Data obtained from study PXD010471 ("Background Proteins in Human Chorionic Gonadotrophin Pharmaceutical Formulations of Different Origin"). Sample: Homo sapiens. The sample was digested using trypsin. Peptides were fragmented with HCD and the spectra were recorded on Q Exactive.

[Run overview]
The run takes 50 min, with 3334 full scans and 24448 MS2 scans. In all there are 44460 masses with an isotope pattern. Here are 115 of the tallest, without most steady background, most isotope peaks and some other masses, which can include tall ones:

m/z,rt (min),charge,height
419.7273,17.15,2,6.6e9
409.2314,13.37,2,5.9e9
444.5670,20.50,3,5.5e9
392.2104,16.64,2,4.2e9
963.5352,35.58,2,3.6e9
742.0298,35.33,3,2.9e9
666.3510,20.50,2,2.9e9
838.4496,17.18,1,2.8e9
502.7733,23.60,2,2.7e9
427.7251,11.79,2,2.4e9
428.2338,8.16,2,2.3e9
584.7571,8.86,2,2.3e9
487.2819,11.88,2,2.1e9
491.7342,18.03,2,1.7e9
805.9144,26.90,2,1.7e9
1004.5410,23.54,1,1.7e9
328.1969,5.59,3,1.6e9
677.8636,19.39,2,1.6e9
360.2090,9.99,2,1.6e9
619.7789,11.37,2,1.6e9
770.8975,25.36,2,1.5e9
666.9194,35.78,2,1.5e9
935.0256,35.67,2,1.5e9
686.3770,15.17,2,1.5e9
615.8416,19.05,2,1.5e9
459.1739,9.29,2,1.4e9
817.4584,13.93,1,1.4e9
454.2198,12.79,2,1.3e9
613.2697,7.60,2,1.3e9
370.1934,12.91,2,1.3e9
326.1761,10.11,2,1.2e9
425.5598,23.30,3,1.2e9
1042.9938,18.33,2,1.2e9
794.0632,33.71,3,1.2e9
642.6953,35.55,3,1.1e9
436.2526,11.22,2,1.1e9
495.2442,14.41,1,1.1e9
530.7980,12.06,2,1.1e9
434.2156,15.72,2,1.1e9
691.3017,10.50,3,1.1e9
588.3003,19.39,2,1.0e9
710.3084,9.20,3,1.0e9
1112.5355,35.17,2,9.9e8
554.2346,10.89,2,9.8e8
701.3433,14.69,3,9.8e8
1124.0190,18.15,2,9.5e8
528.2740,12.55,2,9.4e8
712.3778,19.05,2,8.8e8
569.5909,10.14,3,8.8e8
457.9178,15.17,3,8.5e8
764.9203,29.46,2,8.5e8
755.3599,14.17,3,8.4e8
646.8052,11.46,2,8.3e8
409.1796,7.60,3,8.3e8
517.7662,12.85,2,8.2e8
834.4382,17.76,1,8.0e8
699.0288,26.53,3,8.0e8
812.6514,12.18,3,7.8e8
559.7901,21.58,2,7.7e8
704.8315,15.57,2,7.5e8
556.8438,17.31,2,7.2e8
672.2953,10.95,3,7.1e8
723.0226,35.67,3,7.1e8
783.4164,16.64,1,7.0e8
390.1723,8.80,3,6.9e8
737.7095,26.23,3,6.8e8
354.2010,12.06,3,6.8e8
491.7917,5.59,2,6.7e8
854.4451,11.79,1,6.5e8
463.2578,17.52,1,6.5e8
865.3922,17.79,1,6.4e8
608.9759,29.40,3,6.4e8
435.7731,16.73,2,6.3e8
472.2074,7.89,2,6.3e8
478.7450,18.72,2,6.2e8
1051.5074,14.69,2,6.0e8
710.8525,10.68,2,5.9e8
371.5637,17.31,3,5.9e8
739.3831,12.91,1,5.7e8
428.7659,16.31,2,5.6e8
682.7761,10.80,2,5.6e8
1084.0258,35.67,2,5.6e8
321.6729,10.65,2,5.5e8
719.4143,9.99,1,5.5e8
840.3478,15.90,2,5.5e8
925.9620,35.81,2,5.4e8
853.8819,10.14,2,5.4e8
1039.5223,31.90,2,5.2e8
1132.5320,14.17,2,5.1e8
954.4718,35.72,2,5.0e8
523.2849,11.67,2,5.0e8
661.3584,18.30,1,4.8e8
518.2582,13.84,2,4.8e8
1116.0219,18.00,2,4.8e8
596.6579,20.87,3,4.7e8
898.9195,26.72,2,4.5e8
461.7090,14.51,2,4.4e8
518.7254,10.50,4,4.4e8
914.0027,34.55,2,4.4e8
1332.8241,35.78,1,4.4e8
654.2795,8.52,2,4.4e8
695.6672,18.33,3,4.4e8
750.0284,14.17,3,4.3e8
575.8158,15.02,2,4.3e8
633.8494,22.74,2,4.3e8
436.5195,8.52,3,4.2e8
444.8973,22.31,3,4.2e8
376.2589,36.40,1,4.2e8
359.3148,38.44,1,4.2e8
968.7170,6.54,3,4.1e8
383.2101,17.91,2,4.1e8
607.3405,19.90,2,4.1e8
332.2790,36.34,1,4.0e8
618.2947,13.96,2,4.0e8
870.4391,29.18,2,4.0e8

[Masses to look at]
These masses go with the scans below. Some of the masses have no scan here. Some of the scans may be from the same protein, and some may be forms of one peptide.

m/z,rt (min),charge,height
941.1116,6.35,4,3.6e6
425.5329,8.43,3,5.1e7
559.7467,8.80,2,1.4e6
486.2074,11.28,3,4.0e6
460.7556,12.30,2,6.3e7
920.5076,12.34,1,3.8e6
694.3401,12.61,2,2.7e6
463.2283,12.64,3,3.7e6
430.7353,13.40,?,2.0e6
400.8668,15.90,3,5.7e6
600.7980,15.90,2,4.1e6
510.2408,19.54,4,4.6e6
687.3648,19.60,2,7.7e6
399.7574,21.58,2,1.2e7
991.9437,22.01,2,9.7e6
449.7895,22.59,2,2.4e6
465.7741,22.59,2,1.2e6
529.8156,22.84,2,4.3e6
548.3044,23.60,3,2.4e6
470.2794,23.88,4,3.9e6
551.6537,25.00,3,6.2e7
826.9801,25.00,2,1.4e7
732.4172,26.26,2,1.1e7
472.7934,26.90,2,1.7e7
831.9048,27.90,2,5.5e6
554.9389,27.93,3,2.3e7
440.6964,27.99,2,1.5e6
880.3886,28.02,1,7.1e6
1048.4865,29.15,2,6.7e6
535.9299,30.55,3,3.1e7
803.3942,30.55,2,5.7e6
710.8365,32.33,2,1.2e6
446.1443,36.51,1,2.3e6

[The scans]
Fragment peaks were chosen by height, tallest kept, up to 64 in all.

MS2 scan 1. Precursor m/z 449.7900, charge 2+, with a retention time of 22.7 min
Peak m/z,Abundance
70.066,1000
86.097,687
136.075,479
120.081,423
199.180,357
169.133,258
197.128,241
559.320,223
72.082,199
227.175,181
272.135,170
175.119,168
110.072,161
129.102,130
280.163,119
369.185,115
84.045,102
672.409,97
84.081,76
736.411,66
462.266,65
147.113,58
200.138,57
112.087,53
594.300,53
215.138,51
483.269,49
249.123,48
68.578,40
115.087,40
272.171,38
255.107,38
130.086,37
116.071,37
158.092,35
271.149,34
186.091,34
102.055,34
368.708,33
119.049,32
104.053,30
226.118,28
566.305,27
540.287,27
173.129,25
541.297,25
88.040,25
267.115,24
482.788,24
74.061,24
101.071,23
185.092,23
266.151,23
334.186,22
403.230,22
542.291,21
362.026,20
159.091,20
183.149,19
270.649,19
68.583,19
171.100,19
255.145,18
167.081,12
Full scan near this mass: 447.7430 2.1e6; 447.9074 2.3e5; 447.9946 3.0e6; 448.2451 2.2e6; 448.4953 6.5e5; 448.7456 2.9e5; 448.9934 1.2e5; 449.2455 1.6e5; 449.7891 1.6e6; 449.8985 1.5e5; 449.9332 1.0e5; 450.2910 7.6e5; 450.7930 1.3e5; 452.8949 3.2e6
Putative IDs: {"LILPSVTR": 0.90}
Annotated peaks: 70.066 = immonium P; 72.082 = immonium V; 74.061 = immonium T; 86.097 = immonium L/I; 112.087 = immonium R-NH3; 158.092 = y1-NH3; 167.081 = PS-H2O internal; 175.119 = y1; 185.092 = PS internal; 199.180 = a2; 227.175 = b2; 280.163 = y5^2+; 462.266 = y4; 542.291 = y5-NH3; 559.320 = y5; 672.409 = y6

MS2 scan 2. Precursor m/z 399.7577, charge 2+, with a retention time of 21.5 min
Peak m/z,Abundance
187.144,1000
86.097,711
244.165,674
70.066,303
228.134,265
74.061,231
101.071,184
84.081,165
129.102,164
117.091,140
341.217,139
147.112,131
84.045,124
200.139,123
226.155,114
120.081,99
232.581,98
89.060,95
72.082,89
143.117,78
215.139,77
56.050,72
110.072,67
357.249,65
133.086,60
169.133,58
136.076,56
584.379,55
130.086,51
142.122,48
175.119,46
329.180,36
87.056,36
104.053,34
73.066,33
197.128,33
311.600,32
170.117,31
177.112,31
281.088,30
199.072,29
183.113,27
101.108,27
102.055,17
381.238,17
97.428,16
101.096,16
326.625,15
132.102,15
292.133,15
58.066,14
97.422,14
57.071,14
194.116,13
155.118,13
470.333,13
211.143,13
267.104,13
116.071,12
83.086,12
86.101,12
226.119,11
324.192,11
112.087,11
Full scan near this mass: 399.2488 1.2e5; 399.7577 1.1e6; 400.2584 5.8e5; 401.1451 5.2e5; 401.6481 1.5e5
Putative IDs: {"TLNLLPK": 0.95}
Annotated peaks: 70.066 = immonium P; 74.061 = a1; 84.081 = immonium K-NH3; 86.097 = immonium L/I; 87.056 = immonium N; 101.108 = immonium K; 129.102 = y1-H2O; 130.086 = y1-NH3; 147.112 = y1; 187.144 = a2; 197.128 = b2-H2O; 200.139 = LN-CO internal; 211.143 = LP internal; 215.139 = b2; 226.155 = y2-H2O; 228.134 = LN internal; 244.165 = y2; 329.180 = b3; 341.217 = LNL internal; 357.249 = y3; 470.333 = y4; 584.379 = y5

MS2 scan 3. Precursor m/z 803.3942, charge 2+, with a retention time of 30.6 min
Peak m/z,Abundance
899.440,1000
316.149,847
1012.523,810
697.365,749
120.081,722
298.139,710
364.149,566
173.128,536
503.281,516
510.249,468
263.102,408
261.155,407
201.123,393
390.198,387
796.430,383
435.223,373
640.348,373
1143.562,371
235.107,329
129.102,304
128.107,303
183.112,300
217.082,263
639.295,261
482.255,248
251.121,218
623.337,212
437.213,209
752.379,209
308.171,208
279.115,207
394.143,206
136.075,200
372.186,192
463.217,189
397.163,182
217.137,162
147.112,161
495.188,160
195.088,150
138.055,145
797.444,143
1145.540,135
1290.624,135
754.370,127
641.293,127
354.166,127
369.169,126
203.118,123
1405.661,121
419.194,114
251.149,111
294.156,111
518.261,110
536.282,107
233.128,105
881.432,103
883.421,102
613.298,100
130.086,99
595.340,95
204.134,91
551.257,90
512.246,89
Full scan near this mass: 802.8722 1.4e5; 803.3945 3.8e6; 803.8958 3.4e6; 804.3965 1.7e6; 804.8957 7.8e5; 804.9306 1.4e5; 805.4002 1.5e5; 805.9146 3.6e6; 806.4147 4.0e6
Putative IDs: {"VTDFMLCVGHLEGGK": 0.99}
Annotated peaks: 120.081 = immonium F; 129.102 = y1-H2O; 130.086 = y1-NH3; 147.112 = y1; 173.128 = a2; 183.112 = b2-H2O; 195.088 = GH internal; 201.123 = b2; 204.134 = y2; 217.082 = TD internal; 235.107 = DF-CO internal; 251.121 = FM-CO internal; 251.149 = HL internal; 261.155 = y3; 263.102 = DF internal; 279.115 = FM internal; 294.156 = VGH internal; 298.139 = b3-H2O; 308.171 = GHL internal; 316.149 = b3; 364.149 = TDF internal; 372.186 = y4-H2O; 390.198 = y4; 394.143 = DFM internal; 397.163 = CVGH internal; 435.223 = a4; 437.213 = GHLE internal; 463.217 = b4; 495.188 = TDFM internal; 503.281 = y5; 697.365 = y7; 796.430 = y8; 881.432 = y9-H2O; 899.440 = y9; 1012.523 = y10; 1143.562 = y11; 1290.624 = y12; 1405.661 = y13

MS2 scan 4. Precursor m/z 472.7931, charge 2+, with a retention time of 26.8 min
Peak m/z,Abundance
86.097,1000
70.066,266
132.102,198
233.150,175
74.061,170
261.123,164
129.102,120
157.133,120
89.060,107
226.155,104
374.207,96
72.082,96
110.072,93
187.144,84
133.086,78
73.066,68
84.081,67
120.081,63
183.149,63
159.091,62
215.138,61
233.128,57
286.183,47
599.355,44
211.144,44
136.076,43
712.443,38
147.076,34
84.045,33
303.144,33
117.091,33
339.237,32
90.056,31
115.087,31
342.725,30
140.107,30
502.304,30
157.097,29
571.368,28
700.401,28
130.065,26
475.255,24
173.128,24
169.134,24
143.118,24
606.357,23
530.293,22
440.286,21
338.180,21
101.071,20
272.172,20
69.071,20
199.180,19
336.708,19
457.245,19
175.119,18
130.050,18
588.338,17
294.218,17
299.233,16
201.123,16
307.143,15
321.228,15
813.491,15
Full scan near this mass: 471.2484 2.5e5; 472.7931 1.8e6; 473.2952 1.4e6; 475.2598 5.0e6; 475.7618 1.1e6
Putative IDs: {"LPKPYITI": 0.95}
Annotated peaks: 70.066 = immonium P; 74.061 = immonium T; 84.081 = immonium K-NH3; 86.097 = immonium L/I; 132.102 = y1; 136.076 = immonium Y; 183.149 = a2; 211.144 = b2; 215.138 = y2-H2O; 226.155 = PK internal; 233.128 = PY-CO internal; 233.150 = y2; 261.123 = PY internal; 321.228 = b3-H2O; 339.237 = b3; 374.207 = PYI internal; 475.255 = PYIT internal; 502.304 = KPYI internal; 588.338 = y5-H2O; 599.355 = b5; 606.357 = y5; 700.401 = PKPYIT internal; 712.443 = b6; 813.491 = b7

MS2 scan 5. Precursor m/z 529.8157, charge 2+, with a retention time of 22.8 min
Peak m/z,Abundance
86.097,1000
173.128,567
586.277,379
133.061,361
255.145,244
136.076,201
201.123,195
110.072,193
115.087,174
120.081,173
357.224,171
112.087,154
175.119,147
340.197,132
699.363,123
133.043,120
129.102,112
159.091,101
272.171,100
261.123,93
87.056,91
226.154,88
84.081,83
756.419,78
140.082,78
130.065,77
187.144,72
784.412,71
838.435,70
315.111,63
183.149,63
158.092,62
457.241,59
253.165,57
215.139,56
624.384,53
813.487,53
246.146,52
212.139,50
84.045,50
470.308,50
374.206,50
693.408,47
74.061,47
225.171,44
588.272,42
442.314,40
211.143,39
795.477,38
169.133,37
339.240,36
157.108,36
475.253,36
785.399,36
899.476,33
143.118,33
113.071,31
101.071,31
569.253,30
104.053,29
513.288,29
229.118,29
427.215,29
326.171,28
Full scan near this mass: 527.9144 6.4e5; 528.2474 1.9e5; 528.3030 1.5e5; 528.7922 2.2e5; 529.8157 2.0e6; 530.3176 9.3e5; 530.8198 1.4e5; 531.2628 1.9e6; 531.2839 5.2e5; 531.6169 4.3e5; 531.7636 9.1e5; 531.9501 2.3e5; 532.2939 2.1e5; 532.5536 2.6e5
Putative IDs: no reliable match

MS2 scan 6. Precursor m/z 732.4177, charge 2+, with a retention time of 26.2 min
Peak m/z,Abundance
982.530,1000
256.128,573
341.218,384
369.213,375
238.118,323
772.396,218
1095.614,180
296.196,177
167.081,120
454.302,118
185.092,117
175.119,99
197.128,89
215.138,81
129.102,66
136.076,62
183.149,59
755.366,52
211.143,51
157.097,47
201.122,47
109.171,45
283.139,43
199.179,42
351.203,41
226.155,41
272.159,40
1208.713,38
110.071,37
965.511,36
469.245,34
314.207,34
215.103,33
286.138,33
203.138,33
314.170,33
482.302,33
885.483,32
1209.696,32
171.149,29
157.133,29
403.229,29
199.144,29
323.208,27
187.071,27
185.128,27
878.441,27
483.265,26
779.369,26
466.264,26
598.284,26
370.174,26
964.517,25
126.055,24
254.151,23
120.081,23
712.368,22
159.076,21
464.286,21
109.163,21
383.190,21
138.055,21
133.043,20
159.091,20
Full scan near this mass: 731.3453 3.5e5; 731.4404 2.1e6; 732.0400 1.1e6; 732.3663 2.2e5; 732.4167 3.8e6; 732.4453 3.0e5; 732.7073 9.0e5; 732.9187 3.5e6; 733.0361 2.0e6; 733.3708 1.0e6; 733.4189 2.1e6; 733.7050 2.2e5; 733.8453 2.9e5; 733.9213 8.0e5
Putative IDs: {"PSAILPLPGQSVER": 0.99}
Annotated peaks: 157.097 = a2; 157.133 = AI-CO internal; 159.076 = SA internal; 167.081 = b2-H2O; 175.119 = y1; 183.149 = LP-CO internal; 185.092 = b2; 185.128 = AI internal; 211.143 = LP internal; 238.118 = b3-H2O; 254.151 = SAI-H2O internal; 256.128 = b3; 272.159 = SAI internal; 283.139 = PGQ internal; 341.218 = a4; 351.203 = b4-H2O; 369.213 = b4; 370.174 = PGQS internal; 403.229 = y3; 454.302 = a5; 464.286 = b5-H2O; 482.302 = b5; 598.284 = PGQSVE internal; 755.366 = y7-NH3; 772.396 = y7; 885.483 = y8; 964.517 = y9-H2O; 965.511 = y9-NH3; 982.530 = y9; 1095.614 = y10

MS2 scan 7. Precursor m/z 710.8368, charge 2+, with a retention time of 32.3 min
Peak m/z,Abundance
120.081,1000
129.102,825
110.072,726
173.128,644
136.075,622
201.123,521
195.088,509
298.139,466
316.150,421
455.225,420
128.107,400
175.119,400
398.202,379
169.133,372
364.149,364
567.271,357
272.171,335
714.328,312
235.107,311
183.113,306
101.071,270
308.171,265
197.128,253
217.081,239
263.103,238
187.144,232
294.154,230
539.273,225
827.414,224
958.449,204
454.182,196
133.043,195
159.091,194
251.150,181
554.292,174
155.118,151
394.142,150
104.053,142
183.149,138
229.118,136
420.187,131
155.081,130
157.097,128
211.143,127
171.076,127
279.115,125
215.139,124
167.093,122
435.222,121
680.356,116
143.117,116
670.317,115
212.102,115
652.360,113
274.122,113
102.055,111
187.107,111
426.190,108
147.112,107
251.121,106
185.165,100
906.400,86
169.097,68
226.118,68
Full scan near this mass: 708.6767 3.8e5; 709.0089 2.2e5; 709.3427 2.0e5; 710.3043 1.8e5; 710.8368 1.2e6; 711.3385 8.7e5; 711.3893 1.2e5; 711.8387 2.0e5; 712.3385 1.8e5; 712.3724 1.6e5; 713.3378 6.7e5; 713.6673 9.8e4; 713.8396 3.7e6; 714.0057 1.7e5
Relative to scan 3, the neutral mass is about 185.11 Da lighter. Recurring here: scan 3's b2 and b3. Moved by the same mass: that scan's y9 to 714.328 (y6 here), y10 to 827.414 (y7 here), y11 to 958.449 (y8 here).
Putative IDs: {"VTDFMLC(cam)VGHLE": 0.99}
Annotated peaks: 102.055 = immonium E; 104.053 = immonium M; 110.072 = immonium H; 120.081 = immonium F; 133.043 = immonium C(cam); 173.128 = a2; 183.113 = b2-H2O; 201.123 = b2; 294.154 = VGH internal; 298.139 = b3-H2O; 308.171 = GHL internal; 316.150 = b3; 364.149 = TDF internal; 394.142 = DFM internal; 398.202 = y3; 455.225 = y4; 554.292 = y5; 714.328 = y6; 827.414 = y7; 958.449 = y8

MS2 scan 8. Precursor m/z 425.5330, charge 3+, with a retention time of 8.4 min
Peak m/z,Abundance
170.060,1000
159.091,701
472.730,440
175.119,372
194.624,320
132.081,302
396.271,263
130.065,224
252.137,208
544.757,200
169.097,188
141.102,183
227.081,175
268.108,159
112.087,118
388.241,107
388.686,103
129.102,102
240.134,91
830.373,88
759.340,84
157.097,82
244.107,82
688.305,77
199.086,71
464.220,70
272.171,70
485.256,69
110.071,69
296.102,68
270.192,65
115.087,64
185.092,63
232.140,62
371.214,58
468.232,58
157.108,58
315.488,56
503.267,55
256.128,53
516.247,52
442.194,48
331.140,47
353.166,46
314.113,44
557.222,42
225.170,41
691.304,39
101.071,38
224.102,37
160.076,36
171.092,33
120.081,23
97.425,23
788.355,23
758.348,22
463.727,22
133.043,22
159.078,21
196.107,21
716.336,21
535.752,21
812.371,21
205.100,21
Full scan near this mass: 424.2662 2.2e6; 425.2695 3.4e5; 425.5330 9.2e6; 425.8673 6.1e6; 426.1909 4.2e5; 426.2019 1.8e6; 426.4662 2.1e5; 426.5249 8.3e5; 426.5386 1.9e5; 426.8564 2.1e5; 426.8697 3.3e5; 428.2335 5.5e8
Putative IDs: {"WGSPAASDDGRR": 0.99}
Annotated peaks: 112.087 = immonium R-NH3; 141.102 = PA-CO internal; 157.097 = SP-CO internal; 157.108 = y1-H2O; 159.078 = AS internal; 159.091 = immonium W; 169.097 = PA internal; 175.119 = y1; 185.092 = SP internal; 194.624 = y3^2+; 240.134 = PAA internal; 244.107 = b2; 252.137 = y4^2+; 256.128 = SPA internal; 315.488 = y9^3+; 331.140 = b3; 353.166 = y6^2+; 371.214 = y3-NH3; 388.241 = y3; 388.686 = y7^2+; 442.194 = PAASD internal; 463.727 = y9-H2O^2+; 464.220 = y9-NH3^2+; 472.730 = y9^2+; 485.256 = y4-H2O; 503.267 = y4; 516.247 = y10^2+; 535.752 = y11-H2O^2+; 544.757 = y11^2+; 557.222 = PAASDD internal; 688.305 = y6-NH3; 758.348 = y7-H2O; 759.340 = y7-NH3; 830.373 = y8-NH3

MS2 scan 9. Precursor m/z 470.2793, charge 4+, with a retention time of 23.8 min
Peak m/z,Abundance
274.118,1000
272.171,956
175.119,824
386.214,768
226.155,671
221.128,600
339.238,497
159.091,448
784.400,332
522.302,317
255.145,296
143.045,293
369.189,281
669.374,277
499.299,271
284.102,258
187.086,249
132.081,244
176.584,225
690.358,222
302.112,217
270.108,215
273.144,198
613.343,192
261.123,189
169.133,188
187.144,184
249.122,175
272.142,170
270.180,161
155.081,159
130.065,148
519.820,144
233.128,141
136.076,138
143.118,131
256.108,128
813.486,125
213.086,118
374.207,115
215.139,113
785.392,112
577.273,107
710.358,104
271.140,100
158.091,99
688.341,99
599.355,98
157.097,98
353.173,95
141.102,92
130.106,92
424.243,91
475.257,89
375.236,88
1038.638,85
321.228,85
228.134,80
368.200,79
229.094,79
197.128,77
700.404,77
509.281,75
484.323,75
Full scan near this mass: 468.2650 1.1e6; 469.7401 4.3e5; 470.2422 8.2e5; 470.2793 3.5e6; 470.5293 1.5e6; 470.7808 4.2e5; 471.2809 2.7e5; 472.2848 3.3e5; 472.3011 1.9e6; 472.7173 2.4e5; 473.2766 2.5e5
Putative IDs: {"PKLPKPYITINNLNPR": 0.99}
Annotated peaks: 136.076 = immonium Y; 158.091 = y1-NH3; 175.119 = y1; 226.155 = b2; 255.145 = y2-NH3; 272.171 = y2; 321.228 = b3-H2O; 339.238 = b3; 369.189 = y3-NH3; 374.207 = PYI internal; 386.214 = y3; 475.257 = PYIT internal; 499.299 = y4; 519.820 = b9^2+; 599.355 = PKPYI internal; 613.343 = y5; 700.404 = PKPYIT internal; 710.358 = y6-NH3; 1038.638 = b9

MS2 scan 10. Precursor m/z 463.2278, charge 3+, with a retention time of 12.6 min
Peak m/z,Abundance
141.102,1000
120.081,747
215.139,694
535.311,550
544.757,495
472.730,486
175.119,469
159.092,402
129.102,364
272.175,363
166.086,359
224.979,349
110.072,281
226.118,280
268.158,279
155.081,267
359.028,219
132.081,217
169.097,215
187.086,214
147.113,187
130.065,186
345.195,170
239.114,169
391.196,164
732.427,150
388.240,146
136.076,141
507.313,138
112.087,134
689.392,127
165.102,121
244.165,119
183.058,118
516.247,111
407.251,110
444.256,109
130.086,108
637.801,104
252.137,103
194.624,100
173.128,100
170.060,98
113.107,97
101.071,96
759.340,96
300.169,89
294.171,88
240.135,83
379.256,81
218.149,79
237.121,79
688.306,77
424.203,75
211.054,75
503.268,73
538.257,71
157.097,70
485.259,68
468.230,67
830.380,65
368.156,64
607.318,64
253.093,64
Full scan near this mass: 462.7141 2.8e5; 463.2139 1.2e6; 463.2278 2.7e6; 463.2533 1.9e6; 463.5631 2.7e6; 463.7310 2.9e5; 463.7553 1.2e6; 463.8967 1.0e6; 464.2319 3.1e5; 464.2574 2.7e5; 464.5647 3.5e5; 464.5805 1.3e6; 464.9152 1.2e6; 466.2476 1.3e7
Against scan 8, the neutral mass is about 113.08 Da heavier. The peaks in common include that scan's y1, y3, y3^2+, y4, y4^2+, y9^2+, y10^2+ and y11^2+.
Putative IDs: {"LWGSPAASDDGRR": 0.99}
Annotated peaks: 112.087 = immonium R-NH3; 159.092 = immonium W; 175.119 = y1; 194.624 = y3^2+; 240.135 = PAA internal; 252.137 = y4^2+; 272.175 = a2; 300.169 = b2; 388.240 = y3; 424.203 = y8^2+; 472.730 = y9^2+; 485.259 = y4-H2O; 503.268 = y4; 516.247 = y10^2+; 544.757 = y11^2+; 637.801 = y12^2+; 688.306 = y6-NH3; 759.340 = y7-NH3; 830.380 = y8-NH3

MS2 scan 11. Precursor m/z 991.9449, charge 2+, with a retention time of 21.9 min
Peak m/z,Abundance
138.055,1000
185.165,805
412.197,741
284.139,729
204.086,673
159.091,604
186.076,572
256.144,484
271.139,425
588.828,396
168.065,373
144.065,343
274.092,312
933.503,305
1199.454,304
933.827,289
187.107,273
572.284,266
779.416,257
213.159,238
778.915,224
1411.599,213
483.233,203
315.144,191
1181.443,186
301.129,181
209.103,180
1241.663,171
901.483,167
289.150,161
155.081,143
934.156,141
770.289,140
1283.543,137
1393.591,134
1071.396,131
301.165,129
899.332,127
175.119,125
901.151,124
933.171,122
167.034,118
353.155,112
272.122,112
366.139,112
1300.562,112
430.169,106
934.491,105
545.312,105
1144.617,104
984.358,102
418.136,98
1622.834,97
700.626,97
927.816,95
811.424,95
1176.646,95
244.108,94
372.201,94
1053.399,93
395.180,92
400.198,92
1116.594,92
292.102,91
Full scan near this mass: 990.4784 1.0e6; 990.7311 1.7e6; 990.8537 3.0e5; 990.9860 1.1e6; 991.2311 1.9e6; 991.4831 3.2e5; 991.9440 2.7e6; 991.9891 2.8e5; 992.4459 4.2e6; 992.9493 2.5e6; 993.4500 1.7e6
Putative IDs: {"IVGGWEC(cam)EQHSQPWQAA": 0.80, "something unlisted": 0.20}
Annotated peaks: 159.091 = immonium W; 185.165 = a2; 213.159 = b2; 271.139 = y3-H2O; 272.122 = y3-NH3; 289.150 = y3; 572.284 = y5; 1283.543 = b11; 1393.591 = b12-H2O; 1411.599 = b12

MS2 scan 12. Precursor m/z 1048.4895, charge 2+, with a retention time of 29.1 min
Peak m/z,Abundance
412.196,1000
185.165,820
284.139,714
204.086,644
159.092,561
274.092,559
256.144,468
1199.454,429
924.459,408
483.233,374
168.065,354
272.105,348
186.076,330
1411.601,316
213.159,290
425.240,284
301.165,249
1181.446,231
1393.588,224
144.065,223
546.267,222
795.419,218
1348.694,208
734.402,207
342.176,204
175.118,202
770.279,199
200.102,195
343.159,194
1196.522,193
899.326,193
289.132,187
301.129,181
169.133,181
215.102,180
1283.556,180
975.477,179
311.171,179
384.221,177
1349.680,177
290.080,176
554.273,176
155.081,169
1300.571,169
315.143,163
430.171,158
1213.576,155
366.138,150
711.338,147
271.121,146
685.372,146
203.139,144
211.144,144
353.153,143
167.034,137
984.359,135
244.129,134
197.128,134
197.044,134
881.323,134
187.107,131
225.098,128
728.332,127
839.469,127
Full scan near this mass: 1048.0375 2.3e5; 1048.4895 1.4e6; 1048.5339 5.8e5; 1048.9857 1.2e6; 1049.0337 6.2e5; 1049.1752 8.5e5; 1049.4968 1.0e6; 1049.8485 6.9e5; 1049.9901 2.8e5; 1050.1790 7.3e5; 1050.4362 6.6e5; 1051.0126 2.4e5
Putative IDs: {"IVGGWEC(cam)EQHSQPWQAAL": 0.65, "something unlisted": 0.35}
Annotated peaks: 159.092 = immonium W; 185.165 = a2; 203.139 = y2; 213.159 = b2; 685.372 = y6; 1196.522 = b10; 1283.556 = b11; 1393.588 = b12-H2O; 1411.601 = b12

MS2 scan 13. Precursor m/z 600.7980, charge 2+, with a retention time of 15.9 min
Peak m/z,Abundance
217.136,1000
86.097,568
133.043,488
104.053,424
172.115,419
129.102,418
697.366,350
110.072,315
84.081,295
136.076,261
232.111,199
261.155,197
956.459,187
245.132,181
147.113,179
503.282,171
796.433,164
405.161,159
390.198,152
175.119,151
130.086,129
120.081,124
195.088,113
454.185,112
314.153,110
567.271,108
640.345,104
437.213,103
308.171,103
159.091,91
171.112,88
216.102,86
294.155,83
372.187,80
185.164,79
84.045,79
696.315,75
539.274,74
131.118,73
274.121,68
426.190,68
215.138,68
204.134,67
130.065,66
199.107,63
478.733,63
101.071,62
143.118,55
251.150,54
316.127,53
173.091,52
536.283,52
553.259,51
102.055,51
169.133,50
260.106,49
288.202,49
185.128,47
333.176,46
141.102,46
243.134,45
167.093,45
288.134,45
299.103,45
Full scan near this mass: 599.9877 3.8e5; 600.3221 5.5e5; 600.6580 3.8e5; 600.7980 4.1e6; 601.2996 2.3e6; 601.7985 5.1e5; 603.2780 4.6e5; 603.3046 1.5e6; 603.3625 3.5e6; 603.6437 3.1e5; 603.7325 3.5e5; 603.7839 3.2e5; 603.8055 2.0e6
Against scan 3, the neutral mass is about 405.19 Da lighter. Shared peaks include that scan's y1, y2, y3, y4, y5, y7 and y8.
Putative IDs: {"MLC(cam)VGHLEGGK": 0.99}
Annotated peaks: 84.045 = immonium E-H2O; 84.081 = immonium K-NH3; 86.097 = immonium L/I; 102.055 = immonium E; 104.053 = immonium M; 110.072 = immonium H; 129.102 = y1-H2O; 130.086 = y1-NH3; 133.043 = immonium C(cam); 147.113 = y1; 167.093 = GH-CO internal; 195.088 = GH internal; 204.134 = y2; 215.138 = LE-CO internal; 217.136 = a2; 232.111 = C(cam)V-CO internal; 243.134 = LE internal; 245.132 = b2; 251.150 = HL internal; 260.106 = C(cam)V internal; 261.155 = y3; 274.121 = LC(cam) internal; 294.155 = VGH internal; 308.171 = GHL internal; 372.187 = y4-H2O; 390.198 = y4; 405.161 = b3; 437.213 = GHLE internal; 454.185 = C(cam)VGH internal; 478.733 = y9^2+; 503.282 = y5; 640.345 = y6; 697.366 = y7; 796.433 = y8; 956.459 = y9

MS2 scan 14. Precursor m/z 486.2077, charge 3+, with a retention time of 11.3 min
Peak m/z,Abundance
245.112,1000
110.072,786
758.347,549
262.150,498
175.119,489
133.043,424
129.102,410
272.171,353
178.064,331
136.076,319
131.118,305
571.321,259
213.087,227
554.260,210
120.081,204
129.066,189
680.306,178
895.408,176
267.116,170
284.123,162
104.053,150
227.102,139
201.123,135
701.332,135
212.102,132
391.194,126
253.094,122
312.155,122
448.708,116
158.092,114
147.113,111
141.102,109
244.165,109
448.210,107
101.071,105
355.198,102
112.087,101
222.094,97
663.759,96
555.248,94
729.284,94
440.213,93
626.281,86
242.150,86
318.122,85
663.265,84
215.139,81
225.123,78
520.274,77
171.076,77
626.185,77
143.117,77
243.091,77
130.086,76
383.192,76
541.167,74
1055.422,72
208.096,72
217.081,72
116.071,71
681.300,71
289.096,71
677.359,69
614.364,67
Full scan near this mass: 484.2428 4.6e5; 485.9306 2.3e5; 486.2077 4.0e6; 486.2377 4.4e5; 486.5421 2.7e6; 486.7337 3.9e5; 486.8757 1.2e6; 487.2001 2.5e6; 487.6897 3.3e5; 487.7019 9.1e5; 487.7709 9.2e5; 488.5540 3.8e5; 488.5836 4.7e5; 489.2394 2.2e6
Putative IDs: {"LQC(cam)C(cam)HGFYESR": 0.99}
Annotated peaks: 101.071 = immonium Q; 110.072 = immonium H; 112.087 = immonium R-NH3; 120.081 = immonium F; 133.043 = immonium C(cam); 136.076 = immonium Y; 158.092 = y1-NH3; 175.119 = y1; 225.123 = b2-NH3; 242.150 = b2; 262.150 = y2; 391.194 = y3; 448.210 = y7^2+; 448.708 = y7^2+ 13C; 554.260 = y4; 663.265 = y10-H2O^2+; 663.759 = y10-NH3^2+; 701.332 = y5; 758.347 = y6; 895.408 = y7; 1055.422 = y8

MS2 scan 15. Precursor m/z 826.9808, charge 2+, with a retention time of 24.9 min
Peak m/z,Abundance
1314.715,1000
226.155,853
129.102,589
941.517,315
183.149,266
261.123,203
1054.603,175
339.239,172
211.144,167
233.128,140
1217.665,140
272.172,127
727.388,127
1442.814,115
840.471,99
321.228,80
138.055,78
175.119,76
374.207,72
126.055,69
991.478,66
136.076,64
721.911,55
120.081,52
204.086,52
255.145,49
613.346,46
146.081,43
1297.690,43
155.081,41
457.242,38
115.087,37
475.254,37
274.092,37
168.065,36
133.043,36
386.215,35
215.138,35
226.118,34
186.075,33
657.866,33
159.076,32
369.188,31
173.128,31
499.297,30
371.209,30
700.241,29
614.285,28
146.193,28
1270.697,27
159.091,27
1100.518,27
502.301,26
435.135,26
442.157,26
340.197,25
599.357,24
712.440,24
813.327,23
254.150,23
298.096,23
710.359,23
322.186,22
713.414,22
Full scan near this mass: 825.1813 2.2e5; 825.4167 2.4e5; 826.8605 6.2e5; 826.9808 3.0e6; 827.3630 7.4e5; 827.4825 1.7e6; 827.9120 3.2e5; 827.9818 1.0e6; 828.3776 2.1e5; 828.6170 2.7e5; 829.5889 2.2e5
Relative to scan 9, this peptide measures about 225.14 Da lighter. The peaks in common include scan 9's y1, y2, y3, y4 and y5.
Putative IDs: {"LPKPYITINNLNPR": 0.99}
Annotated peaks: 136.076 = immonium Y; 175.119 = y1; 183.149 = a2; 211.144 = b2; 215.138 = IT internal; 226.155 = PK internal; 233.128 = PY-CO internal; 255.145 = y2-NH3; 261.123 = PY internal; 272.172 = y2; 321.228 = b3-H2O; 339.239 = b3; 369.188 = y3-NH3; 374.207 = PYI internal; 386.215 = y3; 475.254 = PYIT internal; 499.297 = y4; 502.301 = KPYI internal; 599.357 = b5; 613.346 = y5; 657.866 = y11^2+; 710.359 = y6-NH3; 712.440 = b6; 721.911 = y12^2+; 727.388 = y6; 840.471 = y7; 941.517 = y8; 1054.603 = y9; 1217.665 = y10; 1297.690 = y11-NH3; 1314.715 = y11; 1442.814 = y12

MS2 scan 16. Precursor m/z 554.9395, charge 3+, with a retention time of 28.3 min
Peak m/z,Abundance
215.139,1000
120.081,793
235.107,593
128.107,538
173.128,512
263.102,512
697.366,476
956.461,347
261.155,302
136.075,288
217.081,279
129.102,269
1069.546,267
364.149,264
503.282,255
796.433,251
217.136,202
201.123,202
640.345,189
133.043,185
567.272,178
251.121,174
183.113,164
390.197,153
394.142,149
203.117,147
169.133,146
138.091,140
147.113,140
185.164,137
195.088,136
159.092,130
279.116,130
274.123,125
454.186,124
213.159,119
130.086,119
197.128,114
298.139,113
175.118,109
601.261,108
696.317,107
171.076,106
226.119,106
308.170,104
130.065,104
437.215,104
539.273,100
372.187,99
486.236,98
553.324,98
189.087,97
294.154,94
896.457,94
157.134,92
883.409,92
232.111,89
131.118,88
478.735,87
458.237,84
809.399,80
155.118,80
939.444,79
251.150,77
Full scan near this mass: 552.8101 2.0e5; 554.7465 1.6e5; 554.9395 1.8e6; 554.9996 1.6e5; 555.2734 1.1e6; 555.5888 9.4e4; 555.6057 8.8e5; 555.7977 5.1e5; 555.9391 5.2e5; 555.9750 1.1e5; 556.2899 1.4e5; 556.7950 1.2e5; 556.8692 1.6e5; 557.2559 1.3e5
Relative to scan 3, this peptide measures about 57.02 Da heavier. Shared peaks include that scan's b2, y1, y3, y4, y5, y7 and y8. Moved by the same mass: that scan's y9 to 956.461, y10 to 1069.546.
Putative IDs: {"VTDFMLC(cam)VGHLEGGK": 0.99}
Annotated peaks: 120.081 = immonium F; 129.102 = y1-H2O; 130.086 = y1-NH3; 133.043 = immonium C(cam); 147.113 = y1; 173.128 = a2; 183.113 = b2-H2O; 201.123 = b2; 261.155 = y3; 294.154 = VGH internal; 298.139 = b3-H2O; 308.170 = GHL internal; 364.149 = TDF internal; 372.187 = y4-H2O; 390.197 = y4; 394.142 = DFM internal; 437.215 = GHLE internal; 454.186 = C(cam)VGH internal; 478.735 = y9^2+; 503.282 = y5; 640.345 = y6; 697.366 = y7; 796.433 = y8; 956.461 = y9; 1069.546 = y10

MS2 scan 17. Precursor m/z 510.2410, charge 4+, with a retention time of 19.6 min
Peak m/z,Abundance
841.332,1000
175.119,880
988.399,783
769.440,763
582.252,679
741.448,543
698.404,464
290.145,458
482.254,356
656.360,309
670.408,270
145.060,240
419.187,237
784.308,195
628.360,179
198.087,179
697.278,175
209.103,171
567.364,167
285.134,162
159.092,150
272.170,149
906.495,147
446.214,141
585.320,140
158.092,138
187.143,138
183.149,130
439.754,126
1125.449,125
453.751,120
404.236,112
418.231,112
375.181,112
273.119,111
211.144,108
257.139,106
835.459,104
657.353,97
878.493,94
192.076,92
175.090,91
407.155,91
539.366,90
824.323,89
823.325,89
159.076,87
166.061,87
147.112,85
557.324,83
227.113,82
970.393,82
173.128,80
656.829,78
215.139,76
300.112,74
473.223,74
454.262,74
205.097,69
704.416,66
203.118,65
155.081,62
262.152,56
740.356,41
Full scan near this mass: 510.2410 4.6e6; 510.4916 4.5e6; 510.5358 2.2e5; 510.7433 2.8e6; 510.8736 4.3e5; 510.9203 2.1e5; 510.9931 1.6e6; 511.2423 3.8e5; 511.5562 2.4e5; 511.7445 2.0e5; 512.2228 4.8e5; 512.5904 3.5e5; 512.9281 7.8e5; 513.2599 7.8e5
Putative IDs: {"GSAMSRPIIHFGSDYEDR": 0.99}
Annotated peaks: 145.060 = b2; 158.092 = y1-NH3; 159.076 = SA internal; 175.119 = y1; 183.149 = PI-CO internal; 198.087 = b3-H2O; 205.097 = FG internal; 211.144 = PI internal; 257.139 = HF-CO internal; 273.119 = y2-NH3; 285.134 = HF internal; 290.145 = y2; 375.181 = MSR internal; 407.155 = FGSD internal; 419.187 = y3; 446.214 = AMSR internal; 582.252 = y4; 697.278 = y5; 784.308 = y6; 823.325 = y7-H2O; 824.323 = y7-H2O 13C; 841.332 = y7; 970.393 = y8-H2O; 988.399 = y8; 1125.449 = y9

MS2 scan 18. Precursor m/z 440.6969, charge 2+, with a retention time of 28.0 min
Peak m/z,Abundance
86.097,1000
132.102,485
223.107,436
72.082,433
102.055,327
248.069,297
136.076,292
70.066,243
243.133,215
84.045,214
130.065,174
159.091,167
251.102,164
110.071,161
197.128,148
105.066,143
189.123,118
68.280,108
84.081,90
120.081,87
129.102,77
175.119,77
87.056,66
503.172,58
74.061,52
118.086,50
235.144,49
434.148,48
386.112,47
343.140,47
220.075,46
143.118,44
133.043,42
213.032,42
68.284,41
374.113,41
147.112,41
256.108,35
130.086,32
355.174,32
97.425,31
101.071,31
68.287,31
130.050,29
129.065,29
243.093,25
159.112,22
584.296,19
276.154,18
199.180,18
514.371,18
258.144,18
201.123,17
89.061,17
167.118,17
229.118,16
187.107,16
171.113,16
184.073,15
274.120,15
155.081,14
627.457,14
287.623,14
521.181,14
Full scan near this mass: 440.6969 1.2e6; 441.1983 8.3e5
Putative IDs: {"SC(cam)WSVEL": 0.85, "something unlisted": 0.15}
Annotated peaks: 72.082 = immonium V; 84.045 = immonium E-H2O; 86.097 = immonium L/I; 102.055 = immonium E; 132.102 = y1; 133.043 = immonium C(cam); 159.091 = immonium W; 159.112 = SV-CO internal; 187.107 = SV internal; 201.123 = VE-CO internal; 220.075 = a2; 229.118 = VE internal; 243.133 = y2-H2O; 248.069 = b2; 256.108 = WS-H2O internal; 274.120 = WS internal; 434.148 = b3; 503.172 = b4-H2O; 521.181 = b4

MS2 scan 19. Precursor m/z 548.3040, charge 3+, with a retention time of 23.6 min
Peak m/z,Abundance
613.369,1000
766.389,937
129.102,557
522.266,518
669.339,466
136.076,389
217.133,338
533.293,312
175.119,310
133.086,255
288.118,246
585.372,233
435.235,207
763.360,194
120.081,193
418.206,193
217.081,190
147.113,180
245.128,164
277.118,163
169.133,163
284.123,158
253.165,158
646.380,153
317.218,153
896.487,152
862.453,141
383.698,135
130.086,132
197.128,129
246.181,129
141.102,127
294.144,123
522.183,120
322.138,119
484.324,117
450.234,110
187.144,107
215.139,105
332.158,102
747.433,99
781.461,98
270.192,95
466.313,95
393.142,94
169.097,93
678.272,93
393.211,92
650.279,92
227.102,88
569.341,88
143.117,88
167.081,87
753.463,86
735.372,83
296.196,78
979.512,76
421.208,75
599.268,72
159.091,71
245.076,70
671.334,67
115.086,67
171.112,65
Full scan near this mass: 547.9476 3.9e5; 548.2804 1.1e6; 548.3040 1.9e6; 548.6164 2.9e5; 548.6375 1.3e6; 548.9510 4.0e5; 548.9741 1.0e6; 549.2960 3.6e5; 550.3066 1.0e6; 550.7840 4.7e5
Putative IDs: {"LRLTEPADTITDAVK": 0.99}
Annotated peaks: 129.102 = y1-H2O; 130.086 = y1-NH3; 147.113 = y1; 246.181 = y2; 253.165 = b2-NH3; 270.192 = b2; 284.123 = PAD internal; 288.118 = ADT internal; 317.218 = y3; 466.313 = b4-H2O; 484.324 = b4; 533.293 = y5; 585.372 = a5; 613.369 = b5; 646.380 = y6; 747.433 = y7; 753.463 = a7; 781.461 = b7; 862.453 = y8; 896.487 = b8; 979.512 = b9-H2O

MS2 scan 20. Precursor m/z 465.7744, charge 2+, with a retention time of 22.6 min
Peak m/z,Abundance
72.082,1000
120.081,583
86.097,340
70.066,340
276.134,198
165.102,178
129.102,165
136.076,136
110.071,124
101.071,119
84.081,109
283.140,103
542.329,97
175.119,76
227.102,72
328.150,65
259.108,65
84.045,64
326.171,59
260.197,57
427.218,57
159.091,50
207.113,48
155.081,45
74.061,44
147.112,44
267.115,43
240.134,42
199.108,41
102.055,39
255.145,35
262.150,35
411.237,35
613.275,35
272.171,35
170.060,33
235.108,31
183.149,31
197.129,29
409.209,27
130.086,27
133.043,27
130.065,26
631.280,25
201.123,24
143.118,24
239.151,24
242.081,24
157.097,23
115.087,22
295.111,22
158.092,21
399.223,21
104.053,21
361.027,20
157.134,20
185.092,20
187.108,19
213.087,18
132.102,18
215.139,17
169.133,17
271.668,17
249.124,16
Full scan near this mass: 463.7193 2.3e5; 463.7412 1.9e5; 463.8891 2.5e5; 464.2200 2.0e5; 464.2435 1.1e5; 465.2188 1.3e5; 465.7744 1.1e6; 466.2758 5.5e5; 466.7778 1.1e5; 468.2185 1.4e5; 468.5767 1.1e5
Putative IDs: {"FQLPGQKL": 0.30, "something unlisted": 0.70}
Annotated peaks: 70.066 = immonium P; 84.045 = immonium Q-NH3; 84.081 = immonium K-NH3; 86.097 = immonium L/I; 101.071 = immonium Q; 120.081 = immonium F; 132.102 = y1; 259.108 = b2-NH3; 260.197 = y2; 271.668 = y5^2+; 276.134 = b2; 283.140 = PGQ internal; 411.237 = PGQK internal; 542.329 = y5

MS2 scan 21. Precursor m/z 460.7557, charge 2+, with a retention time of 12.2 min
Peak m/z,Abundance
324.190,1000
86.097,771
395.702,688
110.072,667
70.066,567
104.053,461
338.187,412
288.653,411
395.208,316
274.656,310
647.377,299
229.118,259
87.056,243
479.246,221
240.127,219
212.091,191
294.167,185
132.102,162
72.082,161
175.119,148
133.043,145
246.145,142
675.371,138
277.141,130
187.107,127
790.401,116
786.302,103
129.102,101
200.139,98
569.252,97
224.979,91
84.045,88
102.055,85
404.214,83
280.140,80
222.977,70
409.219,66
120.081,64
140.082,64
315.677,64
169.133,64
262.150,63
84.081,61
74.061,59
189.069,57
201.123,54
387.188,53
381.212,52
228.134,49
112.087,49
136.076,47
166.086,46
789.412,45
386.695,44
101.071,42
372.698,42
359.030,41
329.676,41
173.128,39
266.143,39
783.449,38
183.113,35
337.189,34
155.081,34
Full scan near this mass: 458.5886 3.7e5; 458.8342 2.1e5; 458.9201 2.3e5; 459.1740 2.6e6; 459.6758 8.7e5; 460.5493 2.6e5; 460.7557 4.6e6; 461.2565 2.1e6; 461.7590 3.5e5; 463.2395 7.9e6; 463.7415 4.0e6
Putative IDs: {"HRQGPVNL": 0.99}
Annotated peaks: 70.066 = immonium P; 72.082 = immonium V; 84.045 = immonium Q-NH3; 86.097 = immonium L/I; 87.056 = immonium N; 101.071 = immonium Q; 110.072 = immonium H; 112.087 = immonium R-NH3; 132.102 = y1; 155.081 = GP internal; 228.134 = y2-H2O; 229.118 = y2-NH3; 240.127 = b4^2+; 246.145 = y2; 277.141 = b2-NH3; 280.140 = b5-NH3^2+; 288.653 = b5^2+; 294.167 = b2; 329.676 = b6-NH3^2+; 338.187 = b6^2+; 386.695 = b7-NH3^2+; 395.208 = b7^2+; 404.214 = b3-H2O; 479.246 = b4; 647.377 = a6; 675.371 = b6; 783.449 = y7; 789.412 = b7

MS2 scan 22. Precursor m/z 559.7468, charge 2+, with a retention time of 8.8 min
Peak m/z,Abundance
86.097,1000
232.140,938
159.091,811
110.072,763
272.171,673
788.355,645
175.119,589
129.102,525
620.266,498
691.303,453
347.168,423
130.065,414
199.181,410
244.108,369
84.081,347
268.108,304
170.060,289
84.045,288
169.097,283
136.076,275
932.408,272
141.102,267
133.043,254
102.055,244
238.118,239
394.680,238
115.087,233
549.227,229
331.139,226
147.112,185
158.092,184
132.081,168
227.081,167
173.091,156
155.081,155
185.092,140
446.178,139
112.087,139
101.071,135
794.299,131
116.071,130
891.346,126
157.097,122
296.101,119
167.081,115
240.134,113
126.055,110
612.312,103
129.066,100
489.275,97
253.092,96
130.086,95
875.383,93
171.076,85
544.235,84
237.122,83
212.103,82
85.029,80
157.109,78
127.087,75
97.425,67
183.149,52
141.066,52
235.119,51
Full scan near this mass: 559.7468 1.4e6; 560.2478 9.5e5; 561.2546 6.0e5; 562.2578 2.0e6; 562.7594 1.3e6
Compared with scan 8, the neutral mass is about 156.10 Da lighter. Shared peaks include scan 8's b2, b3 and y1. Moved by the same mass, divided by the ion's charge: scan 8's y3 to 232.140 (y2 here), y4 to 347.168 (y3 here), y9^2+ to 394.680 (y8^2+ here).
Putative IDs: {"WGSPAASDDGR": 0.99}
Annotated peaks: 112.087 = immonium R-NH3; 157.109 = y1-H2O; 158.092 = y1-NH3; 159.091 = immonium W; 175.119 = y1; 232.140 = y2; 240.134 = PAA internal; 244.108 = b2; 331.139 = b3; 347.168 = y3; 394.680 = y8^2+; 549.227 = y5; 620.266 = y6; 691.303 = y7; 788.355 = y8; 875.383 = y9; 932.408 = y10

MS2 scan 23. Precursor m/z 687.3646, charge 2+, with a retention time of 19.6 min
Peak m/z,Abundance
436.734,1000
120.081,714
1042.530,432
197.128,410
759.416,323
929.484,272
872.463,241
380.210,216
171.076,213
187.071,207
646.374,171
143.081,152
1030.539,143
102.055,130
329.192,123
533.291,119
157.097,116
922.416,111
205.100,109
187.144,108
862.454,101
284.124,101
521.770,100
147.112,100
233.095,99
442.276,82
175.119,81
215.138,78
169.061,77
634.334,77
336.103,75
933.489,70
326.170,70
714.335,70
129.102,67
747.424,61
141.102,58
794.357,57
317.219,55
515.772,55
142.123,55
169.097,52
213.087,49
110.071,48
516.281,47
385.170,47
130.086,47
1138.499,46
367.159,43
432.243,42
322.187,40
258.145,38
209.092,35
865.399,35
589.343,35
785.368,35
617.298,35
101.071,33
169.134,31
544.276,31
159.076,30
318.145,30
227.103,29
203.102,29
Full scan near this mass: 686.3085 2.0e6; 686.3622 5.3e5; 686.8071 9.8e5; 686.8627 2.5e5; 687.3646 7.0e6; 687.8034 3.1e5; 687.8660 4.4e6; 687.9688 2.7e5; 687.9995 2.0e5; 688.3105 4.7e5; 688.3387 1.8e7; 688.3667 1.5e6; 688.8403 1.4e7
Compared with scan 19, this peptide measures about 269.18 Da lighter. Shared peaks include that scan's y1, y3, y5, y6, y7 and y8.
Putative IDs: {"LTEPADTITDAVK": 0.99}
Annotated peaks: 102.055 = immonium E; 129.102 = y1-H2O; 130.086 = y1-NH3; 147.112 = y1; 187.144 = a2; 197.128 = b2-H2O; 215.138 = b2; 284.124 = PAD internal; 317.219 = y3; 326.170 = b3-H2O; 385.170 = PADT internal; 432.243 = y4; 515.772 = y10^2+; 533.291 = y5; 646.374 = y6; 747.424 = y7; 862.454 = y8; 933.489 = y9; 1030.539 = y10

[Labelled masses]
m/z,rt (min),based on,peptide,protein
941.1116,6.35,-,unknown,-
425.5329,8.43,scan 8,WGSPAASDDGRR,ITIH4
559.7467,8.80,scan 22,WGSPAASDDGR,ITIH4
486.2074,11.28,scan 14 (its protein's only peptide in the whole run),LQC(cam)C(cam)HGFYESR,PEAR1 (rests on one peptide)
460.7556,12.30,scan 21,HRQGPVNL,ITIH4
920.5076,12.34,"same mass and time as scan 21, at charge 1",HRQGPVNL,ITIH4
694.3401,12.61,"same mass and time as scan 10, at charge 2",LWGSPAASDDGRR,ITIH4
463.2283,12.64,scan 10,LWGSPAASDDGRR,ITIH4
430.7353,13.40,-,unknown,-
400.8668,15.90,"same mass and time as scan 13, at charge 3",MLC(cam)VGHLEGGK,KLK1
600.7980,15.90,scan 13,MLC(cam)VGHLEGGK,KLK1
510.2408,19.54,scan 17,GSAMSRPIIHFGSDYEDR,PRNP
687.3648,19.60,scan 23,LTEPADTITDAVK,KLK1
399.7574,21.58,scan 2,TLNLLPK,PSG1 (or a close relative)
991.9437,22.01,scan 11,IVGGWEC(cam)EQHSQPWQAA (uncertain),"KLK1, if the peptide is right"
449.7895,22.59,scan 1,LILPSVTR,PSG1 (or a close relative)
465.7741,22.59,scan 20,FQLPGQKL (only a guess),"PSG1, if the peptide is right"
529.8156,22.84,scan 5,unknown,-
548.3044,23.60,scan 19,LRLTEPADTITDAVK,KLK1
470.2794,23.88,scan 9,PKLPKPYITINNLNPR,PSG1 (or a close relative)
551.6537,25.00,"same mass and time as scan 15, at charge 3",LPKPYITINNLNPR,PSG1 (or a close relative)
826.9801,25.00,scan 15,LPKPYITINNLNPR,PSG1 (or a close relative)
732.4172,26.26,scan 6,PSAILPLPGQSVER,ITIH4
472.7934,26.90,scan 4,LPKPYITI,PSG1 (or a close relative)
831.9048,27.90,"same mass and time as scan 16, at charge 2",VTDFMLC(cam)VGHLEGGK,KLK1
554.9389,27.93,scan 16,VTDFMLC(cam)VGHLEGGK,KLK1
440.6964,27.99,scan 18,SC(cam)WSVEL,ITIH4
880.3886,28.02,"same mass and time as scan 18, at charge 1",SC(cam)WSVEL,ITIH4
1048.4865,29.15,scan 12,IVGGWEC(cam)EQHSQPWQAAL (uncertain),"KLK1, if the peptide is right"
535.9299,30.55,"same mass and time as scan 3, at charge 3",VTDFMLCVGHLEGGK,KLK1
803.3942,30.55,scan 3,VTDFMLCVGHLEGGK,KLK1
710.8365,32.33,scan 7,VTDFMLC(cam)VGHLE,KLK1
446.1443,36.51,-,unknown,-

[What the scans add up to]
- Scans 1, 2, 4, 9 and 15: 5 peptides of Pregnancy-specific beta-1-glycoprotein 1 (PSG1, P11464). These scans cover residues 232-252 and 295-302 of its 419 residues. Each could also come from a close relative. Scan 20 may belong here too.
- Scans 3, 7, 13, 16, 19 and 23: 5 peptides of Kallikrein-1 (KLK1, P06870). These scans cover residues 124-138 and 193-207 of its 262 residues. Scans 11 and 12 may belong here too.
- Scans 6, 8, 10, 18, 21 and 22: 6 peptides of Inter-alpha-trypsin inhibitor heavy chain H4 (ITIH4, Q14624). These scans cover residues 732-745, 752-759, 883-895 and 924-930 of its 930 residues.